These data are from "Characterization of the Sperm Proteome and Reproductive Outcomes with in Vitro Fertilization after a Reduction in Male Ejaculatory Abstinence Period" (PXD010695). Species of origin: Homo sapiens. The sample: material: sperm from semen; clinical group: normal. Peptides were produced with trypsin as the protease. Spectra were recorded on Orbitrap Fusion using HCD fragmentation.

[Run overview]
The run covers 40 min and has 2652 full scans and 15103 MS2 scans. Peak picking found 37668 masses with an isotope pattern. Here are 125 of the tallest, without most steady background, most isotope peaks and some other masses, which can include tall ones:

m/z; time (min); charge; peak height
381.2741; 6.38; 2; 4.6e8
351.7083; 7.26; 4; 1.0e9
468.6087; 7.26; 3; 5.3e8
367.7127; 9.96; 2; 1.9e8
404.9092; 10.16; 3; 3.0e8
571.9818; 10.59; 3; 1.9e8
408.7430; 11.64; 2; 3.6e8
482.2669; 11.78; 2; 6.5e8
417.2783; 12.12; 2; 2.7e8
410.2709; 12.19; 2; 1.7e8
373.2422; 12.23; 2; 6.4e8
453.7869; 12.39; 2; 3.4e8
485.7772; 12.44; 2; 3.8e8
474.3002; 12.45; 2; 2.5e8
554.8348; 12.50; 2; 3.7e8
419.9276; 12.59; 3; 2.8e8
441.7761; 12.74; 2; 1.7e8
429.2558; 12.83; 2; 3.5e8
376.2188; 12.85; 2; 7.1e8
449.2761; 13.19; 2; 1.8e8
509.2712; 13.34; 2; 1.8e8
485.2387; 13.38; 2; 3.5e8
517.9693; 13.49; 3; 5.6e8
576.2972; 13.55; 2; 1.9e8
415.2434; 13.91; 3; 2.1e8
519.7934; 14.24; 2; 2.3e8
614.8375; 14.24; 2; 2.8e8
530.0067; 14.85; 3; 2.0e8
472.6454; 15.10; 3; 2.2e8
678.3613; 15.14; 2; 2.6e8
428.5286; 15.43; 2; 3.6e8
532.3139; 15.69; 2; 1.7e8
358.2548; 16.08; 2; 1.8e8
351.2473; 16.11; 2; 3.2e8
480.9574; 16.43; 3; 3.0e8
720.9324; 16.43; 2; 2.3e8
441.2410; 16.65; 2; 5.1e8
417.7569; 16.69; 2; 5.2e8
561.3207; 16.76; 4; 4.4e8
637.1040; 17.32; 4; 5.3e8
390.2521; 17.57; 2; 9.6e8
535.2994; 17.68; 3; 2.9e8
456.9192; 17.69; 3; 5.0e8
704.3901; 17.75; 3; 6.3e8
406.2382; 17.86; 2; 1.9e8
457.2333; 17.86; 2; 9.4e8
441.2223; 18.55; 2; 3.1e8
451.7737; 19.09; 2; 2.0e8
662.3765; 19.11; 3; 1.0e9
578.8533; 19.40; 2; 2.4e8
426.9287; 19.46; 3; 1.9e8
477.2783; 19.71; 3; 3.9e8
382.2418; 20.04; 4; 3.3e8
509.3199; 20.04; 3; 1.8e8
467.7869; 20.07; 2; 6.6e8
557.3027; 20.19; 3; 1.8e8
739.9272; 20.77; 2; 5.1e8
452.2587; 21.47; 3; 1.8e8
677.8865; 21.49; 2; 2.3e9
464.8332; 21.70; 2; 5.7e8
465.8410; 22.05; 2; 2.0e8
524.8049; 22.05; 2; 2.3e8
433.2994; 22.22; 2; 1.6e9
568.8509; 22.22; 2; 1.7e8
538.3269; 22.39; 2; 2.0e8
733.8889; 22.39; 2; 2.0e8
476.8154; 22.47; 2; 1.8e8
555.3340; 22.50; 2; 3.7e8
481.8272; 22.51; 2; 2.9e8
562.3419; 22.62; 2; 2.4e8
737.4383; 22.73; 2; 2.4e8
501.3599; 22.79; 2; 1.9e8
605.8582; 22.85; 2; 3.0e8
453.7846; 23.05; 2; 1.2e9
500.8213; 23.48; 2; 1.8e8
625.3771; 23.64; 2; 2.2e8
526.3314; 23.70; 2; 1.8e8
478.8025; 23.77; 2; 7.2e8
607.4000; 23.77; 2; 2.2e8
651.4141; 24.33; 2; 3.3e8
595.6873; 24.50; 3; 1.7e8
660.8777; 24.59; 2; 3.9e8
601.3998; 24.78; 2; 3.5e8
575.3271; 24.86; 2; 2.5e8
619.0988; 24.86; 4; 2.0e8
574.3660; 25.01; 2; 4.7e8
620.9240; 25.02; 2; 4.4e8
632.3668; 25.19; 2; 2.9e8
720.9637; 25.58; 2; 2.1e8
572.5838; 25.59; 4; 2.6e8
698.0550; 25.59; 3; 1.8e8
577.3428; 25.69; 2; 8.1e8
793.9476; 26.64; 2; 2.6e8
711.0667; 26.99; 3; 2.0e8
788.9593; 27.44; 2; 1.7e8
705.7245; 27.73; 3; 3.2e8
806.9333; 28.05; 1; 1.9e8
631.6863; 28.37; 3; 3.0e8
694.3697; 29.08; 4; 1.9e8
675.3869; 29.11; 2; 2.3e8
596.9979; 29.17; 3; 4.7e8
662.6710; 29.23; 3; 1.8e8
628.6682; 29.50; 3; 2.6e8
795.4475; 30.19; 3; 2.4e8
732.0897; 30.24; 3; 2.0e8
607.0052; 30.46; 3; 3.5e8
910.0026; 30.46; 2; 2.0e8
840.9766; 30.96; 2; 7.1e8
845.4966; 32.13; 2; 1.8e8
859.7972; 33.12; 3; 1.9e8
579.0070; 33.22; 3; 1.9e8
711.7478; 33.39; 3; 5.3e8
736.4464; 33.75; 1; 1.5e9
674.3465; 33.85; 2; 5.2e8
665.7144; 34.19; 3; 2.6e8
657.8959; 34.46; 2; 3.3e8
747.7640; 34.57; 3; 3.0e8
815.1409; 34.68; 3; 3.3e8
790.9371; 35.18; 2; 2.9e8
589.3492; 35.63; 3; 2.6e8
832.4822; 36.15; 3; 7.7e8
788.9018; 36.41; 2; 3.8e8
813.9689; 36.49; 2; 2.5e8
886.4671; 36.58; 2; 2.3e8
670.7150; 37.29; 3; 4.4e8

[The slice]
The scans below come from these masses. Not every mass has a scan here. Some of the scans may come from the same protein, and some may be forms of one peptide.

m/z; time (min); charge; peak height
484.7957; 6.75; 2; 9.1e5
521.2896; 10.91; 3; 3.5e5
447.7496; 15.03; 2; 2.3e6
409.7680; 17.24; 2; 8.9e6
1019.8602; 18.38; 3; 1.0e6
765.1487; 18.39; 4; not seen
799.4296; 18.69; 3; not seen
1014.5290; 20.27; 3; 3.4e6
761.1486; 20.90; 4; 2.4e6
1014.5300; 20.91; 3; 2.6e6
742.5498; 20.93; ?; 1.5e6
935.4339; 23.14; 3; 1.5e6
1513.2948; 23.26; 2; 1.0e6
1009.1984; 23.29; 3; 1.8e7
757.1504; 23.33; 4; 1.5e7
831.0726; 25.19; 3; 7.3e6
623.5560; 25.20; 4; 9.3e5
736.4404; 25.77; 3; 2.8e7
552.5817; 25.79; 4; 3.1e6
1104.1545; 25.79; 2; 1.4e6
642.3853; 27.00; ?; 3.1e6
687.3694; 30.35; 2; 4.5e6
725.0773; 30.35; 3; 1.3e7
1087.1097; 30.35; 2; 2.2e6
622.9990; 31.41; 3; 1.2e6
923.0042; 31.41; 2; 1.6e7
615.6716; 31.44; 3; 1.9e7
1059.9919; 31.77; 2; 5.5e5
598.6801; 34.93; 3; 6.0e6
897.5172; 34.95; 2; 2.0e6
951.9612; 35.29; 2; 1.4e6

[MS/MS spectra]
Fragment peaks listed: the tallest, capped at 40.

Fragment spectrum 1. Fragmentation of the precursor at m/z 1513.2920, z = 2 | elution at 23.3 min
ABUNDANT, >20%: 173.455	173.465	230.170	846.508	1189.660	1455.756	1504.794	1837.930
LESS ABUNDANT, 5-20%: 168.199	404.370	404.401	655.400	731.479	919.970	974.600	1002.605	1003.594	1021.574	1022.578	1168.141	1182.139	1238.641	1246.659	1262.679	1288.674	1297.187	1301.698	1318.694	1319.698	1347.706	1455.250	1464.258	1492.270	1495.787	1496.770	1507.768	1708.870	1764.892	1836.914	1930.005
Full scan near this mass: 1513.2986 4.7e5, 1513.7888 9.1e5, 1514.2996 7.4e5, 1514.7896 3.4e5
Ion assignments:
tag ion 230.17
int. EPAK[TMT6plex] 655.40
b3 731.48
b4 846.51
a6 974.60
b6 1002.61
y7 1021.57
y7 isotope 1022.58
y9 1189.66
b8 1262.68
y10-NH3 1301.70
y10 1318.69
y10 isotope 1319.70
parent-NH3++ 1504.79
b10 1507.77
b13 1836.91
b13 isotope 1837.93
Candidate sequences:
  [TMT6plex]-SGK[TMT6plex]DGVMEMNSIEPAK[TMT6plex]ETTTNV (90%)

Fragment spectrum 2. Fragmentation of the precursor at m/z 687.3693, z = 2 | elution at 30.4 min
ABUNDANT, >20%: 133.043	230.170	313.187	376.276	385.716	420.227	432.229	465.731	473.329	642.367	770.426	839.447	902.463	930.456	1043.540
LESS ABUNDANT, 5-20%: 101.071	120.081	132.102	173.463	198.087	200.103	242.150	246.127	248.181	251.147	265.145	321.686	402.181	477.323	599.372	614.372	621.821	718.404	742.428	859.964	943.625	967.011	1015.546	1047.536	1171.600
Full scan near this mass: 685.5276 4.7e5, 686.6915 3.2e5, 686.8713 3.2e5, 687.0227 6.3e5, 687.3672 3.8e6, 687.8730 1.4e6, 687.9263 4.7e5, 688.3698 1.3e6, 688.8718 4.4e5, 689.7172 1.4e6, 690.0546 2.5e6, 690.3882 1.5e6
Ion assignments:
imm(Q) 101.07
y1 132.10
imm(C(cam)) 133.04
tag ion 230.17
y3-H2O 313.19
int. IQC[Carbamidomethyl] 402.18
b2 432.23
a4 614.37
b4 642.37
a5 742.43
b5 770.43
a6 902.46
b6 930.46
a7 1015.55
b7 1043.54
b8 1171.60
Candidate sequences:
  [TMT6plex]-DSPIQC[Carbamidomethyl]IQAI (99%)

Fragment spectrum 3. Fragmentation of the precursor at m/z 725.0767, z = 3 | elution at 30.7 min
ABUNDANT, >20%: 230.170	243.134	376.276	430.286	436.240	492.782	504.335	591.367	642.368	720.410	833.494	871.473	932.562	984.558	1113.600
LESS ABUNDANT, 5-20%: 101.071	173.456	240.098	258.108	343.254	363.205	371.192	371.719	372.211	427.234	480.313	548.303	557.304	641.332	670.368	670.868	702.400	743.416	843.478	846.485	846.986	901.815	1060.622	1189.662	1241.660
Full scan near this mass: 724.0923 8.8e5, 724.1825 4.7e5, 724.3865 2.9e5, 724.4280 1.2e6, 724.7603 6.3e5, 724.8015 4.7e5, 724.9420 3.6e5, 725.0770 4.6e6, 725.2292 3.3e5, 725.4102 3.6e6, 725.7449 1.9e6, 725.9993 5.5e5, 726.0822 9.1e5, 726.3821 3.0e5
Ion assignments:
imm(Q) 101.07
tag ion 230.17
int. EQ-H2O 240.10
int. LE 243.13
int. EQ 258.11
int. QLE 371.19
y1 376.28
b2 430.29
y2 504.34
y3 591.37
b4 642.37
y4-H2O 702.40
y4 720.41
b5 743.42
y5 833.49
a6 843.48
b6 871.47
y6 932.56
b7 984.56
y7 1060.62
b8 1113.60
y8 1189.66
b9 1241.66
Candidate sequences:
  [TMT6plex]-SIPDTQLEQVIESQK[TMT6plex] (99%)

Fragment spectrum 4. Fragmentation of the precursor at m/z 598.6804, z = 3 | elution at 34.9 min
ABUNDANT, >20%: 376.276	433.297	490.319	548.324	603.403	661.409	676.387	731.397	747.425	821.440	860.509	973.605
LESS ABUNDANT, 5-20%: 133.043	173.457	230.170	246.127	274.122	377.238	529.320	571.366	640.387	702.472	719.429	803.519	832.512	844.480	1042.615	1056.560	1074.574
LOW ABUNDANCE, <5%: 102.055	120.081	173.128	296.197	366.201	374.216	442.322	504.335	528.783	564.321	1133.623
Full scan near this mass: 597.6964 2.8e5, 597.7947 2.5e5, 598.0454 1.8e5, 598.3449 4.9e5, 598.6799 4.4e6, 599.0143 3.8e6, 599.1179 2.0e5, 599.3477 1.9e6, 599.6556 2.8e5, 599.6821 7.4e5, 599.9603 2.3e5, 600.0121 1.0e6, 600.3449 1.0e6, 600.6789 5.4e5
Ion assignments:
imm(F) 120.08
imm(C(cam)) 133.04
tag ion 230.17
int. LC[Carbamidomethyl]-CO 246.13
int. LC[Carbamidomethyl] 274.12
y1 376.28
y2 433.30
b3 529.32
y3 548.32
y4 661.41
b4 676.39
a5 719.43
b5 747.43
y5 821.44
a6 832.51
b6 860.51
b8 1133.62
Candidate sequences:
  [TMT6plex]-LADFALLC[Carbamidomethyl]LDGK[TMT6plex] (99%)

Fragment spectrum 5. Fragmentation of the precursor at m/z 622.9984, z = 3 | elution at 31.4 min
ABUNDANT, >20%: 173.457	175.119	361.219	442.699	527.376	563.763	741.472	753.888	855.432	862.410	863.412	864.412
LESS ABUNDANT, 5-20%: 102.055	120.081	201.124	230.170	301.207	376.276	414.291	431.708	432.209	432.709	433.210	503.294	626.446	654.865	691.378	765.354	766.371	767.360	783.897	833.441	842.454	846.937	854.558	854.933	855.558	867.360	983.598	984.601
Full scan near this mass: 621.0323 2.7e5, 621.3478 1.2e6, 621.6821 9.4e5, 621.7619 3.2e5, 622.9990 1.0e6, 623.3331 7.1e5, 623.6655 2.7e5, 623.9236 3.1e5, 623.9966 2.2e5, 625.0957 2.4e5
Ion assignments:
y1 175.12
tag ion 230.17
b1 301.21
y3 361.22
b2 414.29
y8++ 431.71
b3 527.38
y10++ 563.76
b4 626.45
b5 741.47
y7 765.35
y14++ 783.90
b6 854.56
y8 862.41
Candidate sequences:
  [TMT6plex]-AILVDLEPGTMDSVR + a sodium ion in place of a proton (+21.982 Da) (site open) (90%)

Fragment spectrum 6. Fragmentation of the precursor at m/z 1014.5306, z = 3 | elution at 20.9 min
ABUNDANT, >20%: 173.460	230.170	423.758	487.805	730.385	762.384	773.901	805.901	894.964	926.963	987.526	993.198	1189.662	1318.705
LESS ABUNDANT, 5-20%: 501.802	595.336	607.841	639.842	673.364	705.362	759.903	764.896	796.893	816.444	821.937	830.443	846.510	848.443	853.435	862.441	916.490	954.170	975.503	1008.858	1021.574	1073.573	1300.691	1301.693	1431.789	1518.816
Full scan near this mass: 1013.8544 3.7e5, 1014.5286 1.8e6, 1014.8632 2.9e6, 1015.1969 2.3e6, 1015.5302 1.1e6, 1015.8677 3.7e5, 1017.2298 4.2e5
Relative to scan 1, the neutral mass is about 16.00 Da heavier. Shared peaks include that scan's b4, y7, y9 and y10.
Ion assignments:
tag ion 230.17
b4++ 423.76
b6++ 501.80
y9++ 595.34
b8++ 639.84
b9++ 705.36
b10++ 762.38
b11-H2O++ 796.89
b11++ 805.90
b4 846.51
b12-H2O++ 853.44
b12++ 862.44
b13++ 926.96
parent-CH4SO+++ 993.20
parent-NH3+++ 1008.86
y7 1021.57
y9 1189.66
y10-H2O 1300.69
y10-H2O isotope 1301.69
y10 1318.71
y11 1431.79
y12 1518.82
Candidate sequences:
  [TMT6plex]-SGK[TMT6plex]DGVM[Oxidation]EMNSIEPAK[TMT6plex]ETTTNV (85%)

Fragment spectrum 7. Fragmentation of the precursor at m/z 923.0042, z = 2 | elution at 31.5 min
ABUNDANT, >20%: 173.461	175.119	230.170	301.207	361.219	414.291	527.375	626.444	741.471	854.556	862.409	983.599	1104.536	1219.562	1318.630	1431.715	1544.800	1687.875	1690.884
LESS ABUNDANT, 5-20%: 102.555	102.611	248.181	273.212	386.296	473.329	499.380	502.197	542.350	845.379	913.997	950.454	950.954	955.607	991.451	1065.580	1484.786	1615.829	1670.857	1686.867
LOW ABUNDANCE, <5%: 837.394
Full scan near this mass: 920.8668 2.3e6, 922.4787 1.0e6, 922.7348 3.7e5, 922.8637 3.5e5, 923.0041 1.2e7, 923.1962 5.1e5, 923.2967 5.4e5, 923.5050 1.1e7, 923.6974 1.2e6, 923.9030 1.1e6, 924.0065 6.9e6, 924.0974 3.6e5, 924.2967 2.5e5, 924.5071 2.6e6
Against scan 5, the neutral mass is about 21.98 Da lighter. Shared peaks include scan 5's b2, b3, b4, b5, b6, y1, y3 and y8.
Ion assignments:
y1 175.12
tag ion 230.17
a1 273.21
b1 301.21
y3 361.22
a2 386.30
b2 414.29
a3 499.38
int. PGTMD 502.20
b3 527.38
b4 626.44
b5 741.47
y8-NH3 845.38
b6 854.56
y8 862.41
parent-H2O++ 914.00
a7 955.61
b7 983.60
y9 991.45
y10 1104.54
y11 1219.56
y12 1318.63
y13 1431.72
b12 1484.79
y14 1544.80
Candidate sequences:
  [TMT6plex]-AILVDLEPGTMDSVR (99%)

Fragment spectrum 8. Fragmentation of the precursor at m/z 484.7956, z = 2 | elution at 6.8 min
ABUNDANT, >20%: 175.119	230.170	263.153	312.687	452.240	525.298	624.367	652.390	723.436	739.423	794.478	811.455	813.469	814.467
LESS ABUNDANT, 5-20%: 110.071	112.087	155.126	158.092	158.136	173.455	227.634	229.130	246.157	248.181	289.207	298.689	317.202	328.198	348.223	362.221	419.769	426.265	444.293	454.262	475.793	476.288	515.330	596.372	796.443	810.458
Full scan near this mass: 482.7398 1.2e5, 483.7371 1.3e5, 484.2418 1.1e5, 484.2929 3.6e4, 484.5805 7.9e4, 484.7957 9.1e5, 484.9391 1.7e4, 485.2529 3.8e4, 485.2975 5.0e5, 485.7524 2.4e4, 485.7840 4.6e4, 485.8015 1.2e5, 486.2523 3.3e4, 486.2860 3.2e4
Ion assignments:
imm(H) 110.07
imm(R-NH3) 112.09
y1-NH3 158.09
y1 175.12
y2-NH3 229.13
tag ion 230.17
y2 246.16
a1 289.21
b4++ 312.69
b1 317.20
y3-NH3 328.20
b5++ 362.22
a2 426.27
y4 444.29
b2 454.26
parent-H2O++ 475.79
y5 515.33
b3 525.30
a4 596.37
b4 624.37
y6 652.39
b5 723.44
b6 794.48
Candidate sequences:
  [TMT6plex]-SHAVVAR (99%)

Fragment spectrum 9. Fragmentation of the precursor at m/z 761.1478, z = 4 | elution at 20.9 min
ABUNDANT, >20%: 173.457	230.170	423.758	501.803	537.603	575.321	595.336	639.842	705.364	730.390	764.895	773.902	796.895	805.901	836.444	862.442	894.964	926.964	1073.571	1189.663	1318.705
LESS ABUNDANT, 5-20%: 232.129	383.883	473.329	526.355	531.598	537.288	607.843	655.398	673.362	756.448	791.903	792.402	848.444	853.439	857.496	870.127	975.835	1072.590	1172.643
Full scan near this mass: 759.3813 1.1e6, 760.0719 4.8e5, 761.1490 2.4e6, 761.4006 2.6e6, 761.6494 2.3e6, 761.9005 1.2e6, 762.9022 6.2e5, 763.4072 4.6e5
The same neutral mass as scan 6, at another charge and at about the same time. Shared peaks include scan 6's b8++, b9++, b11++, b12++, b13++, y9, y9++ and y10.
Ion assignments:
tag ion 230.17
y2 232.13
b4++ 423.76
b6++ 501.80
int. PAK[TMT6plex] 526.36
b7++ 575.32
y9++ 595.34
b8++ 639.84
int. EPAK[TMT6plex] 655.40
b9++ 705.36
int. PAK[TMT6plex]ET 756.45
b11-H2O++ 796.90
b11++ 805.90
b17+++ 836.44
b12-H2O++ 853.44
int. PAK[TMT6plex]ETT 857.50
b12++ 862.44
b18+++ 870.13
b13++ 926.96
y9-NH3 1172.64
y9 1189.66
y10 1318.71
Candidate sequences:
  [TMT6plex]-SGK[TMT6plex]DGVM[Oxidation]EMNSIEPAK[TMT6plex]ETTTNV (98%)

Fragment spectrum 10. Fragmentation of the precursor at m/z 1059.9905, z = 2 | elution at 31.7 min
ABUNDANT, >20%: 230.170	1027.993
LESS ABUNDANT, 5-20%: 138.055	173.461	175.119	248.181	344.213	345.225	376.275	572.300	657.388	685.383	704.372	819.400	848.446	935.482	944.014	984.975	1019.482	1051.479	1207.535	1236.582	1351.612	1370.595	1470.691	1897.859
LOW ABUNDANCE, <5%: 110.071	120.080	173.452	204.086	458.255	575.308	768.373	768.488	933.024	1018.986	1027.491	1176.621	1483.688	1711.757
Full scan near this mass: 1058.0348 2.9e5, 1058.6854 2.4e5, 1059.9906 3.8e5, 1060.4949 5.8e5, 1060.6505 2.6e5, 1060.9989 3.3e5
Ion assignments:
imm(F) 120.08
y1 175.12
tag ion 230.17
b1 344.21
y3 345.23
b2 458.26
b3 572.30
a4 657.39
b4 685.38
y6-CH4SO 704.37
y6 768.37
y7-CH4SO 819.40
b5 848.45
b6 935.48
parent-CH4SO++ 1027.99
parent-NH3++ 1051.48
y10-CH4SO 1207.54
b8 1236.58
b9 1351.61
y11-CH4SO 1370.60
y12-CH4SO 1483.69
Candidate sequences:
  [TMT6plex]-NNNLYSWDDFM[Oxidation]ELGR (99%)

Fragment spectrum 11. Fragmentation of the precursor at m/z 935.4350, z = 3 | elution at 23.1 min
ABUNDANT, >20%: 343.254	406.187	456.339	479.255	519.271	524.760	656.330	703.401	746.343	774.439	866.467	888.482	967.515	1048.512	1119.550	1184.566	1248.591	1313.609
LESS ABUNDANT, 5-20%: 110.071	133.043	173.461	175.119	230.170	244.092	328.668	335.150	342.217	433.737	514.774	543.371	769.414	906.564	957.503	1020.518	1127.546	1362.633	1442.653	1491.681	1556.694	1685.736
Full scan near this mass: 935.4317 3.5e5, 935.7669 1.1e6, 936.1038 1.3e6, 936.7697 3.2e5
Ion assignments:
imm(H) 110.07
imm(C(cam)) 133.04
y1 175.12
tag ion 230.17
int. EN 244.09
y5++ 328.67
y2 335.15
b1 343.25
y3 406.19
y7++ 433.74
b2 456.34
y4 519.27
b3 543.37
y5 656.33
b4 703.40
y6 769.41
b5 774.44
y7 866.47
b6 888.48
y8 967.52
a7 1020.52
b7 1048.51
b8 1119.55
y9 1127.55
y10 1184.57
b9 1248.59
y11 1313.61
b10 1362.63
y12 1442.65
b11 1491.68
y13 1556.69
y14 1685.74
Candidate sequences:
  [TMT6plex]-IISC[Carbamidomethyl]ANC[Carbamidomethyl]AENEEGC[Carbamidomethyl]TPLHLAC[Carbamidomethyl]R (99%)

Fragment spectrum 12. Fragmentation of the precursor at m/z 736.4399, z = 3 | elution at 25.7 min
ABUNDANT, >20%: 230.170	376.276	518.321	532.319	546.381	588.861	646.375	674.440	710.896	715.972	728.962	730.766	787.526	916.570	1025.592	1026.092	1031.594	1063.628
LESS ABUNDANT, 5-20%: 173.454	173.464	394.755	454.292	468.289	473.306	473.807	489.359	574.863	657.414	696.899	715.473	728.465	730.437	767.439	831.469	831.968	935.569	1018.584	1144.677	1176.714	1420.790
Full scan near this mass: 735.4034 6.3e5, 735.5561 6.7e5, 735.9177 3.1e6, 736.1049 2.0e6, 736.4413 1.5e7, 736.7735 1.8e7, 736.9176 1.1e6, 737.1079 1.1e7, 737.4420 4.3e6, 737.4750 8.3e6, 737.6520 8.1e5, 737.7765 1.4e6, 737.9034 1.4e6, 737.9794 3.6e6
Ion assignments:
tag ion 230.17
y1 376.28
b4++ 394.76
b5++ 468.29
y2 489.36
b6++ 532.32
y3 546.38
b7++ 588.86
b8++ 646.38
y4-NH3 657.41
y4 674.44
b9++ 710.90
parent-H2O+++ 730.44
parent-NH3+++ 730.77
b10++ 767.44
y5 787.53
b11++ 831.47
b11++ isotope 831.97
y6 916.57
b5 935.57
y7 1031.59
b6 1063.63
y8 1144.68
b7 1176.71
b9 1420.79
Candidate sequences:
  [TMT6plex]-K[TMT6plex]GGSFQLN[Deamidated]ELQGLK[TMT6plex] (99%)

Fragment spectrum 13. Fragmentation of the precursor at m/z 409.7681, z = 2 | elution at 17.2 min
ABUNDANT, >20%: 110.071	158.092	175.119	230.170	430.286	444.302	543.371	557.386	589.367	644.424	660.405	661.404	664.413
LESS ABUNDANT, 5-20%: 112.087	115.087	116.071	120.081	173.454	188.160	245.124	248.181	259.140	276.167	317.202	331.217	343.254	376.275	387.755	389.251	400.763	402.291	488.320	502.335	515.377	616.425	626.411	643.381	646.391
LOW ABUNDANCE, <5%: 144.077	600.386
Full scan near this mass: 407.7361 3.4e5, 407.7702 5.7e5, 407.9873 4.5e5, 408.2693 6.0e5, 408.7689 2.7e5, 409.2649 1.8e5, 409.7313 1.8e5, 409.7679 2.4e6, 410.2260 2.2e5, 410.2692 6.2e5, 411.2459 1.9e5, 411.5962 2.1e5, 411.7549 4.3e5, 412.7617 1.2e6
Ion assignments: nothing assigned
Candidate sequences: none found

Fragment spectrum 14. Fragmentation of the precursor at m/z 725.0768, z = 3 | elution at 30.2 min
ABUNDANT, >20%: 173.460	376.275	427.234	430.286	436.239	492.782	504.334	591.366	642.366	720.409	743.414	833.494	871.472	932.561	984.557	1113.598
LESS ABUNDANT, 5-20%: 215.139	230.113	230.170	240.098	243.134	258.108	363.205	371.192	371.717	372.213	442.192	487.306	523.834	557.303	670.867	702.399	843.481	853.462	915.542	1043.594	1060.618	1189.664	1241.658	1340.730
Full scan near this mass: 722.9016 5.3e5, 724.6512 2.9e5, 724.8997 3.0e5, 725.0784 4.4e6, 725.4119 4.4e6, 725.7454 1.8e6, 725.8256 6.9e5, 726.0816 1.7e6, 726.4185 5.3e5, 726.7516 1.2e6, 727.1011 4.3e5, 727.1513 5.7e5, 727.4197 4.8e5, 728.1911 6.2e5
Same precursor as scan 3. Shared peaks include that scan's y1, y2, y3, y4, y5, y6, y7 and y8.
Ion assignments:
int. LE-CO 215.14
int. TQ 230.11
tag ion 230.17
int. EQ-H2O 240.10
int. LE 243.13
int. EQ 258.11
int. QLE 371.19
y1 376.28
b2 430.29
int. PDTQ 442.19
y2-NH3 487.31
y2 504.33
y3 591.37
b4 642.37
y4-H2O 702.40
y4 720.41
b5 743.41
y5 833.49
a6 843.48
b6-H2O 853.46
b6 871.47
y6-NH3 915.54
y6 932.56
b7 984.56
y7-NH3 1043.59
y7 1060.62
b8 1113.60
y8 1189.66
b9 1241.66
b10 1340.73
Candidate sequences:
  [TMT6plex]-SIPDTQLEQVIESQK[TMT6plex] (99%)

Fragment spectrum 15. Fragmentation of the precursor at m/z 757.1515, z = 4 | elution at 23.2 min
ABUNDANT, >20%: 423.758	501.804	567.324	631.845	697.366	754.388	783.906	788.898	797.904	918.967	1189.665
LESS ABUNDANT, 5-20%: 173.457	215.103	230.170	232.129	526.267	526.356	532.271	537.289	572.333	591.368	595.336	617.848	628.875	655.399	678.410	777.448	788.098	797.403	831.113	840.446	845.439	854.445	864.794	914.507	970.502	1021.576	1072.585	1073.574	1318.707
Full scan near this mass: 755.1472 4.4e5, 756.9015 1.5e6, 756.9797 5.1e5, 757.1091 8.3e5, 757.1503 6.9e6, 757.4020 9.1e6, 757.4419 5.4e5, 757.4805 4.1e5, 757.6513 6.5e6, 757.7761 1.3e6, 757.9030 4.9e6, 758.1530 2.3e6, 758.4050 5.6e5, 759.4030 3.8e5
Same neutral mass as scan 1, in a different charge state and at about the same time. Recurring here: scan 1's y7, y9 and y10.
Ion assignments:
y2-NH3 215.10
tag ion 230.17
y2 232.13
b4++ 423.76
b6++ 501.80
int. PAK[TMT6plex] 526.36
b7++ 567.32
y9++ 595.34
b8++ 631.85
int. EPAK[TMT6plex] 655.40
b9++ 697.37
b10++ 754.39
b16+++ 788.10
b11-H2O++ 788.90
b11++ 797.90
b17+++ 831.11
b12-H2O++ 845.44
b12++ 854.45
b18+++ 864.79
b13++ 918.97
y7 1021.58
y9 1189.67
y10 1318.71
Candidate sequences:
  [TMT6plex]-SGK[TMT6plex]DGVMEMNSIEPAK[TMT6plex]ETTTNV (99%)

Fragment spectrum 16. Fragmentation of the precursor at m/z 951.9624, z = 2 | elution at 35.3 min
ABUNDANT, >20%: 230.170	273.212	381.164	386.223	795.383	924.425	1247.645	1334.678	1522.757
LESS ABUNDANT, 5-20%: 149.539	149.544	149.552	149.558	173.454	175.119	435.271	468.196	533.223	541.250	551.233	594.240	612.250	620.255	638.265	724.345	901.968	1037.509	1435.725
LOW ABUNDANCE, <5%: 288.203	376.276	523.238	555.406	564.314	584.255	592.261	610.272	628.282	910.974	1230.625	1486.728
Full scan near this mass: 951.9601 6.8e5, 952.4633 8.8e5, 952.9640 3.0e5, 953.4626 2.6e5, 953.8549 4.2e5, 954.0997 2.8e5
Ion assignments:
y1 175.12
tag ion 230.17
y2 288.20
b1 381.16
y3 435.27
b2 468.20
a3 541.25
b3-H2O 551.23
y4 564.31
b4-H2O 638.27
y5 724.35
y6 795.38
y7 924.43
y8 1037.51
y10-NH3 1230.63
y10 1247.65
y11 1334.68
y12 1435.73
y13 1522.76
Candidate sequences:
  [TMT6plex]-C[Trioxidation]STSPLLEAC[Carbamidomethyl]EFLR (90%)

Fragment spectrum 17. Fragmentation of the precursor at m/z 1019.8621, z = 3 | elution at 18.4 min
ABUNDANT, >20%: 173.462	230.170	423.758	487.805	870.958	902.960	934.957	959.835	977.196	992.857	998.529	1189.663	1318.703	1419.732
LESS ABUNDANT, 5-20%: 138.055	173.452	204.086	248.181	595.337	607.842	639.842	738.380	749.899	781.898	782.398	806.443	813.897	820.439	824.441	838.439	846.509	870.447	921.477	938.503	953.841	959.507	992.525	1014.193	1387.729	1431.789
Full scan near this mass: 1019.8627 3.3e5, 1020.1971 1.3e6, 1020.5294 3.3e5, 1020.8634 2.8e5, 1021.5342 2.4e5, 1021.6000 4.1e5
Against scan 6, the neutral mass is about 15.99 Da heavier. Shared peaks include that scan's b4, b4++, b8++, y9, y9++, y10 and y11. Moved by the same mass, divided by the ion's charge: that scan's b11++ to 813.90, b12++ to 870.45, b13++ to 934.96.
Ion assignments:
tag ion 230.17
b4++ 423.76
y9++ 595.34
b8++ 639.84
b11++ 813.90
b4 846.51
b12++ 870.45
b13++ 934.96
parent-CH4SO+++ 998.53
parent-NH3+++ 1014.19
y9 1189.66
y10 1318.70
y11 1431.79
Candidate sequences:
  [TMT6plex]-SGK[TMT6plex]DGVM[Oxidation]EM[Oxidation]NSIEPAK[TMT6plex]ETTTNV (60%)

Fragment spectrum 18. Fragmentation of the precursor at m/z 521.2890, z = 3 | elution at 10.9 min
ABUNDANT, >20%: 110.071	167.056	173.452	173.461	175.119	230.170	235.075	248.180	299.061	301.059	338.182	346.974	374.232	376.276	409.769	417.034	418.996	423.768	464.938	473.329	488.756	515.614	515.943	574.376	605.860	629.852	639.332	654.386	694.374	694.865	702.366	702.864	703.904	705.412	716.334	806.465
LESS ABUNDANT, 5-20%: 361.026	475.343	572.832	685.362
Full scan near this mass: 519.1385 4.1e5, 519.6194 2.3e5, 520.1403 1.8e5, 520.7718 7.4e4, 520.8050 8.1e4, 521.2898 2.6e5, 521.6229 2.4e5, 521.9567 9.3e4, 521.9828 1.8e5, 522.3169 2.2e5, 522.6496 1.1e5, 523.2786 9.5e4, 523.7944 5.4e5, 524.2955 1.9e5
Ion assignments:
y1 175.12
tag ion 230.17
b2++ 374.23
b3++ 423.77
parent-NH3+++ 515.61
b6++ 572.83
b7++ 629.85
b8-H2O++ 685.36
b8++ 694.37
y6 716.33
Candidate sequences:
  [TMT6plex]-K[TMT6plex]C[Carbamidomethyl]VPNSNER (98%)

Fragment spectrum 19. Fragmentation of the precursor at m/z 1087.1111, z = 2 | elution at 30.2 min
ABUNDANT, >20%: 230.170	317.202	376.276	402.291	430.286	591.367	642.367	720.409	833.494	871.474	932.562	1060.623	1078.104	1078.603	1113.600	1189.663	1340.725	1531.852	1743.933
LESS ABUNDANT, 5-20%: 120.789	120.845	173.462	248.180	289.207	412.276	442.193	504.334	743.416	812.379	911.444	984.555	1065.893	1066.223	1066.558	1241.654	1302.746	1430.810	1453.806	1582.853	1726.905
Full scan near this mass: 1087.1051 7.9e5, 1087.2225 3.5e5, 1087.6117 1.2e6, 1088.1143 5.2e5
The same neutral mass as scan 3, in a different charge state and at about the same time. Shared peaks include that scan's y1, y2, y3, y4, y5, y6, y7 and y8.
Ion assignments:
tag ion 230.17
a1 289.21
b1 317.20
y1 376.28
a2 402.29
b2-H2O 412.28
b2 430.29
int. PDTQ 442.19
y2 504.33
y3 591.37
b4 642.37
y4 720.41
b5 743.42
y5 833.49
b6 871.47
y6 932.56
b7 984.56
y7 1060.62
parent-H2O++ 1078.10
parent-NH3++ 1078.60
b8 1113.60
y8 1189.66
b9 1241.65
y9 1302.75
b10 1340.73
y10 1430.81
b11 1453.81
y11 1531.85
b12 1582.85
y13-NH3 1726.91
y13 1743.93
Candidate sequences:
  [TMT6plex]-SIPDTQLEQVIESQK[TMT6plex] (99%)

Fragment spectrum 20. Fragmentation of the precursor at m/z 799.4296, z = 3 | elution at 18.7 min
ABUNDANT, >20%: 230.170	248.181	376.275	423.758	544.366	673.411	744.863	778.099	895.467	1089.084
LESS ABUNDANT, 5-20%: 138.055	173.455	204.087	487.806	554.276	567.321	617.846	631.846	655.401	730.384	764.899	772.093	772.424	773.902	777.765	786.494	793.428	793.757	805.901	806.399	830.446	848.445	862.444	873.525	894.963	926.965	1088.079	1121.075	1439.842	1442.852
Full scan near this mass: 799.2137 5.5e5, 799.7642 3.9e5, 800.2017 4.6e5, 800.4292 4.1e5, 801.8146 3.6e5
Against scan 9, the neutral mass is about 645.30 Da lighter. Recurring here: that scan's b4++, b11++, b12++ and b13++. Moved by the same mass: that scan's y9 to 544.37 (y3 here), y10 to 673.41 (y4 here).
Ion assignments:
tag ion 230.17
y1 376.28
b4++ 423.76
y3 544.37
b7++ 567.32
b8++ 631.85
y4-H2O 655.40
y4 673.41
parent-CH4SO+++ 778.10
y5 786.49
parent-H2O+++ 793.43
parent-NH3+++ 793.76
b11++ 805.90
b11++ isotope 806.40
b12++ 862.44
y6 873.53
b13++ 926.97
Candidate sequences:
  [TMT6plex]-SGK[TMT6plex]DGVMEM[Oxidation]NSIEPAK[TMT6plex] (98%)

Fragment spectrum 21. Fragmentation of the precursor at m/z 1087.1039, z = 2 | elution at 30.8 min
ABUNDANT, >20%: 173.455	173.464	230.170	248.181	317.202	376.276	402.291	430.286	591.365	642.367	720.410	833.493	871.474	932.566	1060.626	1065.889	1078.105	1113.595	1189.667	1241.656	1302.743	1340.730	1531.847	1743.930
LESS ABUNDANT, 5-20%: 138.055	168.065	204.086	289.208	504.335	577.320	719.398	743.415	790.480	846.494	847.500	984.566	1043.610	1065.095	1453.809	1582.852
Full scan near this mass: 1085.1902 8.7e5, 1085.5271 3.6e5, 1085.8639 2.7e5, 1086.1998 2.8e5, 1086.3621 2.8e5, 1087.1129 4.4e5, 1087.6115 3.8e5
Same precursor as scan 19. Recurring here: that scan's y4, y5, y6, y7, y8, y9, y11 and y13.
Ion assignments:
tag ion 230.17
a1 289.21
b1 317.20
y1 376.28
a2 402.29
b2 430.29
y2 504.34
y3 591.37
b4 642.37
y4 720.41
b5 743.42
y5 833.49
b6 871.47
y6 932.57
b7 984.57
y7 1060.63
parent-H2O++ 1078.11
b8 1113.60
y8 1189.67
b9 1241.66
y9 1302.74
b10 1340.73
b11 1453.81
y11 1531.85
b12 1582.85
y13 1743.93
Candidate sequences:
  [TMT6plex]-SIPDTQLEQVIESQK[TMT6plex] (90%)

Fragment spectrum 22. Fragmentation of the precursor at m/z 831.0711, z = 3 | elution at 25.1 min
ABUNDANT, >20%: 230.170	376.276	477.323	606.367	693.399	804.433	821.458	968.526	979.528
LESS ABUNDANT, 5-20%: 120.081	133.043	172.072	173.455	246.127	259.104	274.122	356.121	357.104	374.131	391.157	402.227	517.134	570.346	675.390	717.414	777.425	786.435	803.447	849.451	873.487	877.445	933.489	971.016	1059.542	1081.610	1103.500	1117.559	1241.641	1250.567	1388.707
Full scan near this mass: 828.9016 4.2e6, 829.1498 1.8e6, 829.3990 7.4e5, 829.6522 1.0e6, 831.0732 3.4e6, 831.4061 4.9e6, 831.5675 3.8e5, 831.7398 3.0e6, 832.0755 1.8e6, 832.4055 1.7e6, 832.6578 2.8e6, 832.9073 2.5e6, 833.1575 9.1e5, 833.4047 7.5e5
Ion assignments:
imm(F) 120.08
imm(C(cam)) 133.04
b2 172.07
tag ion 230.17
int. C[Carbamidomethyl]L-CO 246.13
b3 259.10
int. C[Carbamidomethyl]L 274.12
b4-H2O 356.12
b4-NH3 357.10
b4 374.13
y1 376.28
y5-H2O++ 402.23
y2 477.32
b5-NH3 517.13
int. PDK[TMT6plex] 570.35
y3 606.37
y4-H2O 675.39
y4 693.40
int. PDK[TMT6plex]F 717.41
y5-H2O 803.45
y5-NH3 804.43
y5 821.46
y10++ 873.49
int. PDK[TMT6plex]FC[Carbamidomethyl] 877.45
y6 968.53
y12-NH3++ 971.02
y12++ 979.53
y13++ 1059.54
y7 1081.61
b8 1103.50
y8 1241.64
b9 1250.57
y9 1388.71
Candidate sequences:
  NGSDC[Carbamidomethyl]PDK[TMT6plex]FC[Carbamidomethyl]LFQSETK[TMT6plex] (99%)

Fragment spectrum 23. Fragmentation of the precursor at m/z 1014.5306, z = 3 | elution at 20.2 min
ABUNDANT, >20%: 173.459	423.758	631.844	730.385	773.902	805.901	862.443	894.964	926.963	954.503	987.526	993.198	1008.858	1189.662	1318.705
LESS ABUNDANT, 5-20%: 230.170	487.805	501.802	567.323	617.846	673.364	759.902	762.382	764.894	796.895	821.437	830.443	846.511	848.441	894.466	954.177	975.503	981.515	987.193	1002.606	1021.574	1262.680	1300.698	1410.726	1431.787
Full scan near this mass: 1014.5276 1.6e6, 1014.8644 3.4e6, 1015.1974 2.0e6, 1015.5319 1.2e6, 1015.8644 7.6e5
Same precursor as scan 6. A modification may sit on another residue here, which would move the fragments between the two sites. Shared peaks include that scan's b10++, b11++, b12++, b13++, y7, y9, y10 and y11.
Ion assignments:
tag ion 230.17
b4++ 423.76
b6++ 501.80
b7++ 567.32
b8++ 631.84
b10++ 762.38
b11-H2O++ 796.90
b11++ 805.90
b4 846.51
b12++ 862.44
b13++ 926.96
parent-CH4SO+++ 993.20
b6 1002.61
parent-NH3+++ 1008.86
y7 1021.57
y9 1189.66
b8 1262.68
y10-H2O 1300.70
y10 1318.71
y11 1431.79
Candidate sequences:
  [TMT6plex]-SGK[TMT6plex]DGVMEM[Oxidation]NSIEPAK[TMT6plex]ETTTNV (90%)

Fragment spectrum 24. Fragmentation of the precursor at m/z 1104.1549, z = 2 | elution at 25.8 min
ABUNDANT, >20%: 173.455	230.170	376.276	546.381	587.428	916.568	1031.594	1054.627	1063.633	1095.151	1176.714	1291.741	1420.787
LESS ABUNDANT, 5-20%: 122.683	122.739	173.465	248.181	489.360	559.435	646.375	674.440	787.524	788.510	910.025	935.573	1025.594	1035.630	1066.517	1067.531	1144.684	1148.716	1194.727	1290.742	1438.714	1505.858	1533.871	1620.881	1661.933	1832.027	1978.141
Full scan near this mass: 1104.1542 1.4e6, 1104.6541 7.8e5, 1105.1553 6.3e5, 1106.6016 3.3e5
The same neutral mass as scan 12, in a different charge state and at about the same time. The peaks in common include that scan's y1, y2, y3, y4, y5, y6, y7 and y8.
Ion assignments:
tag ion 230.17
y1 376.28
y2 489.36
y3 546.38
a1 559.44
b1 587.43
b8++ 646.38
y4 674.44
y5 787.52
b4 788.51
y6 916.57
b5 935.57
y7 1031.59
a6 1035.63
b6 1063.63
parent-H2O++ 1095.15
y8 1144.68
a7 1148.72
b7 1176.71
b8 1291.74
b9 1420.79
b10 1533.87
y13 1620.88
b11 1661.93
b13 1832.03
Candidate sequences:
  [TMT6plex]-K[TMT6plex]GGSFQLN[Deamidated]ELQGLK[TMT6plex] (99%)

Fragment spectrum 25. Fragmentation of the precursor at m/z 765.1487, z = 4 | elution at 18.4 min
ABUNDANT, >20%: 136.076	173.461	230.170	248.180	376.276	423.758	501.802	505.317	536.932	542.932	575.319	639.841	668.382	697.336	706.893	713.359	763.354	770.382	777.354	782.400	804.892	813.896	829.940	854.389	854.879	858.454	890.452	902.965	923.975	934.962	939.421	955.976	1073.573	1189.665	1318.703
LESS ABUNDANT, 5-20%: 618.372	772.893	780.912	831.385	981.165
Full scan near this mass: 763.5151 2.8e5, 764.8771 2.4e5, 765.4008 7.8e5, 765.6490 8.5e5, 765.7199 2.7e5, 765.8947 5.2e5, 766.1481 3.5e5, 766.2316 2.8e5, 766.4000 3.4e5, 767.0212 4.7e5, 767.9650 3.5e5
Relative to scan 6, the neutral mass is about 16.00 Da heavier. Recurring here: that scan's b4++, b6++, b8++, y9 and y10. Moved by the same mass, divided by the ion's charge: scan 6's b9++ to 713.36, b10++ to 770.38, b11++ to 813.90, b13++ to 934.96.
Ion assignments:
tag ion 230.17
b4++ 423.76
b6++ 501.80
b7++ 575.32
b8++ 639.84
b9++ 713.36
b10++ 770.38
b11-H2O++ 804.89
b11++ 813.90
y14-CH4SO++ 858.45
y14++ 890.45
b13++ 934.96
y9 1189.67
y10 1318.70
Candidate sequences:
  [TMT6plex]-SGK[TMT6plex]DGVM[Oxidation]EM[Oxidation]NSIEPAK[TMT6plex]ETTTNV (90%)

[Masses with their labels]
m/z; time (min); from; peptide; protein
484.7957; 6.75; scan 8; [TMT6plex]-SHAVVAR; LTF
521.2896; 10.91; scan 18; [TMT6plex]-K[TMT6plex]C[Carbamidomethyl]VPNSNER; LTF
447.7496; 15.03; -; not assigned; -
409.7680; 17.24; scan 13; not assigned; -
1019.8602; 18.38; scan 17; [TMT6plex]-SGK[TMT6plex]DGVM[Oxidation]EM[Oxidation]NSIEPAK[TMT6plex]ETTTNV (uncertain); SLC2A3, if the peptide is right
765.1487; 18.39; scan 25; [TMT6plex]-SGK[TMT6plex]DGVM[Oxidation]EM[Oxidation]NSIEPAK[TMT6plex]ETTTNV; SLC2A3
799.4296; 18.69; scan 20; [TMT6plex]-SGK[TMT6plex]DGVMEM[Oxidation]NSIEPAK[TMT6plex]; SLC2A3
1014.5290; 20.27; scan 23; [TMT6plex]-SGK[TMT6plex]DGVMEM[Oxidation]NSIEPAK[TMT6plex]ETTTNV; SLC2A3
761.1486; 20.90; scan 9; [TMT6plex]-SGK[TMT6plex]DGVM[Oxidation]EMNSIEPAK[TMT6plex]ETTTNV; SLC2A3
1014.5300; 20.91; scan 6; [TMT6plex]-SGK[TMT6plex]DGVM[Oxidation]EMNSIEPAK[TMT6plex]ETTTNV; SLC2A3
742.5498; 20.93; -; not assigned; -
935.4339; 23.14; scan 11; [TMT6plex]-IISC[Carbamidomethyl]ANC[Carbamidomethyl]AENEEGC[Carbamidomethyl]TPLHLAC[Carbamidomethyl]R; PLA2G6
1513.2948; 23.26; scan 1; [TMT6plex]-SGK[TMT6plex]DGVMEMNSIEPAK[TMT6plex]ETTTNV; SLC2A3
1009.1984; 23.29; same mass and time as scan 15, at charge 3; [TMT6plex]-SGK[TMT6plex]DGVMEMNSIEPAK[TMT6plex]ETTTNV; SLC2A3
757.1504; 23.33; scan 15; [TMT6plex]-SGK[TMT6plex]DGVMEMNSIEPAK[TMT6plex]ETTTNV; SLC2A3
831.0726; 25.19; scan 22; NGSDC[Carbamidomethyl]PDK[TMT6plex]FC[Carbamidomethyl]LFQSETK[TMT6plex]; LTF
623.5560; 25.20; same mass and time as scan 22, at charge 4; NGSDC[Carbamidomethyl]PDK[TMT6plex]FC[Carbamidomethyl]LFQSETK[TMT6plex]; LTF
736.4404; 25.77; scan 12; [TMT6plex]-K[TMT6plex]GGSFQLN[Deamidated]ELQGLK[TMT6plex]; LTF
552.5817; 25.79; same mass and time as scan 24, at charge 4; [TMT6plex]-K[TMT6plex]GGSFQLN[Deamidated]ELQGLK[TMT6plex]; LTF
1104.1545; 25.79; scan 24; [TMT6plex]-K[TMT6plex]GGSFQLN[Deamidated]ELQGLK[TMT6plex]; LTF
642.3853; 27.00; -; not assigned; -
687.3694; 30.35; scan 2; [TMT6plex]-DSPIQC[Carbamidomethyl]IQAI; LTF
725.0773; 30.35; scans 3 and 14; [TMT6plex]-SIPDTQLEQVIESQK[TMT6plex]; ACSBG2
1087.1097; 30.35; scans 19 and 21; [TMT6plex]-SIPDTQLEQVIESQK[TMT6plex]; ACSBG2
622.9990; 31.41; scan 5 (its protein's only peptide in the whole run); [TMT6plex]-AILVDLEPGTMDSVR, carrying a sodium ion in place of a proton (+21.982 Da) at an undetermined site; TUBB2A (or a close relative) (rests on one peptide)
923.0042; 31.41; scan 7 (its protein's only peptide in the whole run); [TMT6plex]-AILVDLEPGTMDSVR; TUBB2A (or a close relative) (rests on one peptide)
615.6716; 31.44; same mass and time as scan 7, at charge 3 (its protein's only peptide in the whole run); [TMT6plex]-AILVDLEPGTMDSVR; TUBB2A (or a close relative) (rests on one peptide)
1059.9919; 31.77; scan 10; [TMT6plex]-NNNLYSWDDFM[Oxidation]ELGR; ACSBG2
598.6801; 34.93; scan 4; [TMT6plex]-LADFALLC[Carbamidomethyl]LDGK[TMT6plex]; LTF
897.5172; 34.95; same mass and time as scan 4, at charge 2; [TMT6plex]-LADFALLC[Carbamidomethyl]LDGK[TMT6plex]; LTF
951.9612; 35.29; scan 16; [TMT6plex]-C[Trioxidation]STSPLLEAC[Carbamidomethyl]EFLR; LTF

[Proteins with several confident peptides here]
- Scans 1, 6, 9, 15, 20, 23 and 25: 2 peptides of Solute carrier family 2, facilitated glucose transporter member 3 (SLC2A3, P11169). These scans cover residues 475-496 of its 496 residues. Scan 17 may belong here too.
- Scans 2, 4, 8, 12, 16, 18, 22 and 24: 7 peptides of Lactotransferrin (LTF, P02788). These scans cover residues 59-68, 119-132, 271-277, 535-543, 587-598, 642-658 and 696-709 of its 710 residues.
- Scans 3, 10, 14, 19 and 21: 2 peptides of Long-chain-fatty-acid--CoA ligase ACSBG2 (ACSBG2, Q5FVE4). These scans cover residues 191-220 of its 666 residues.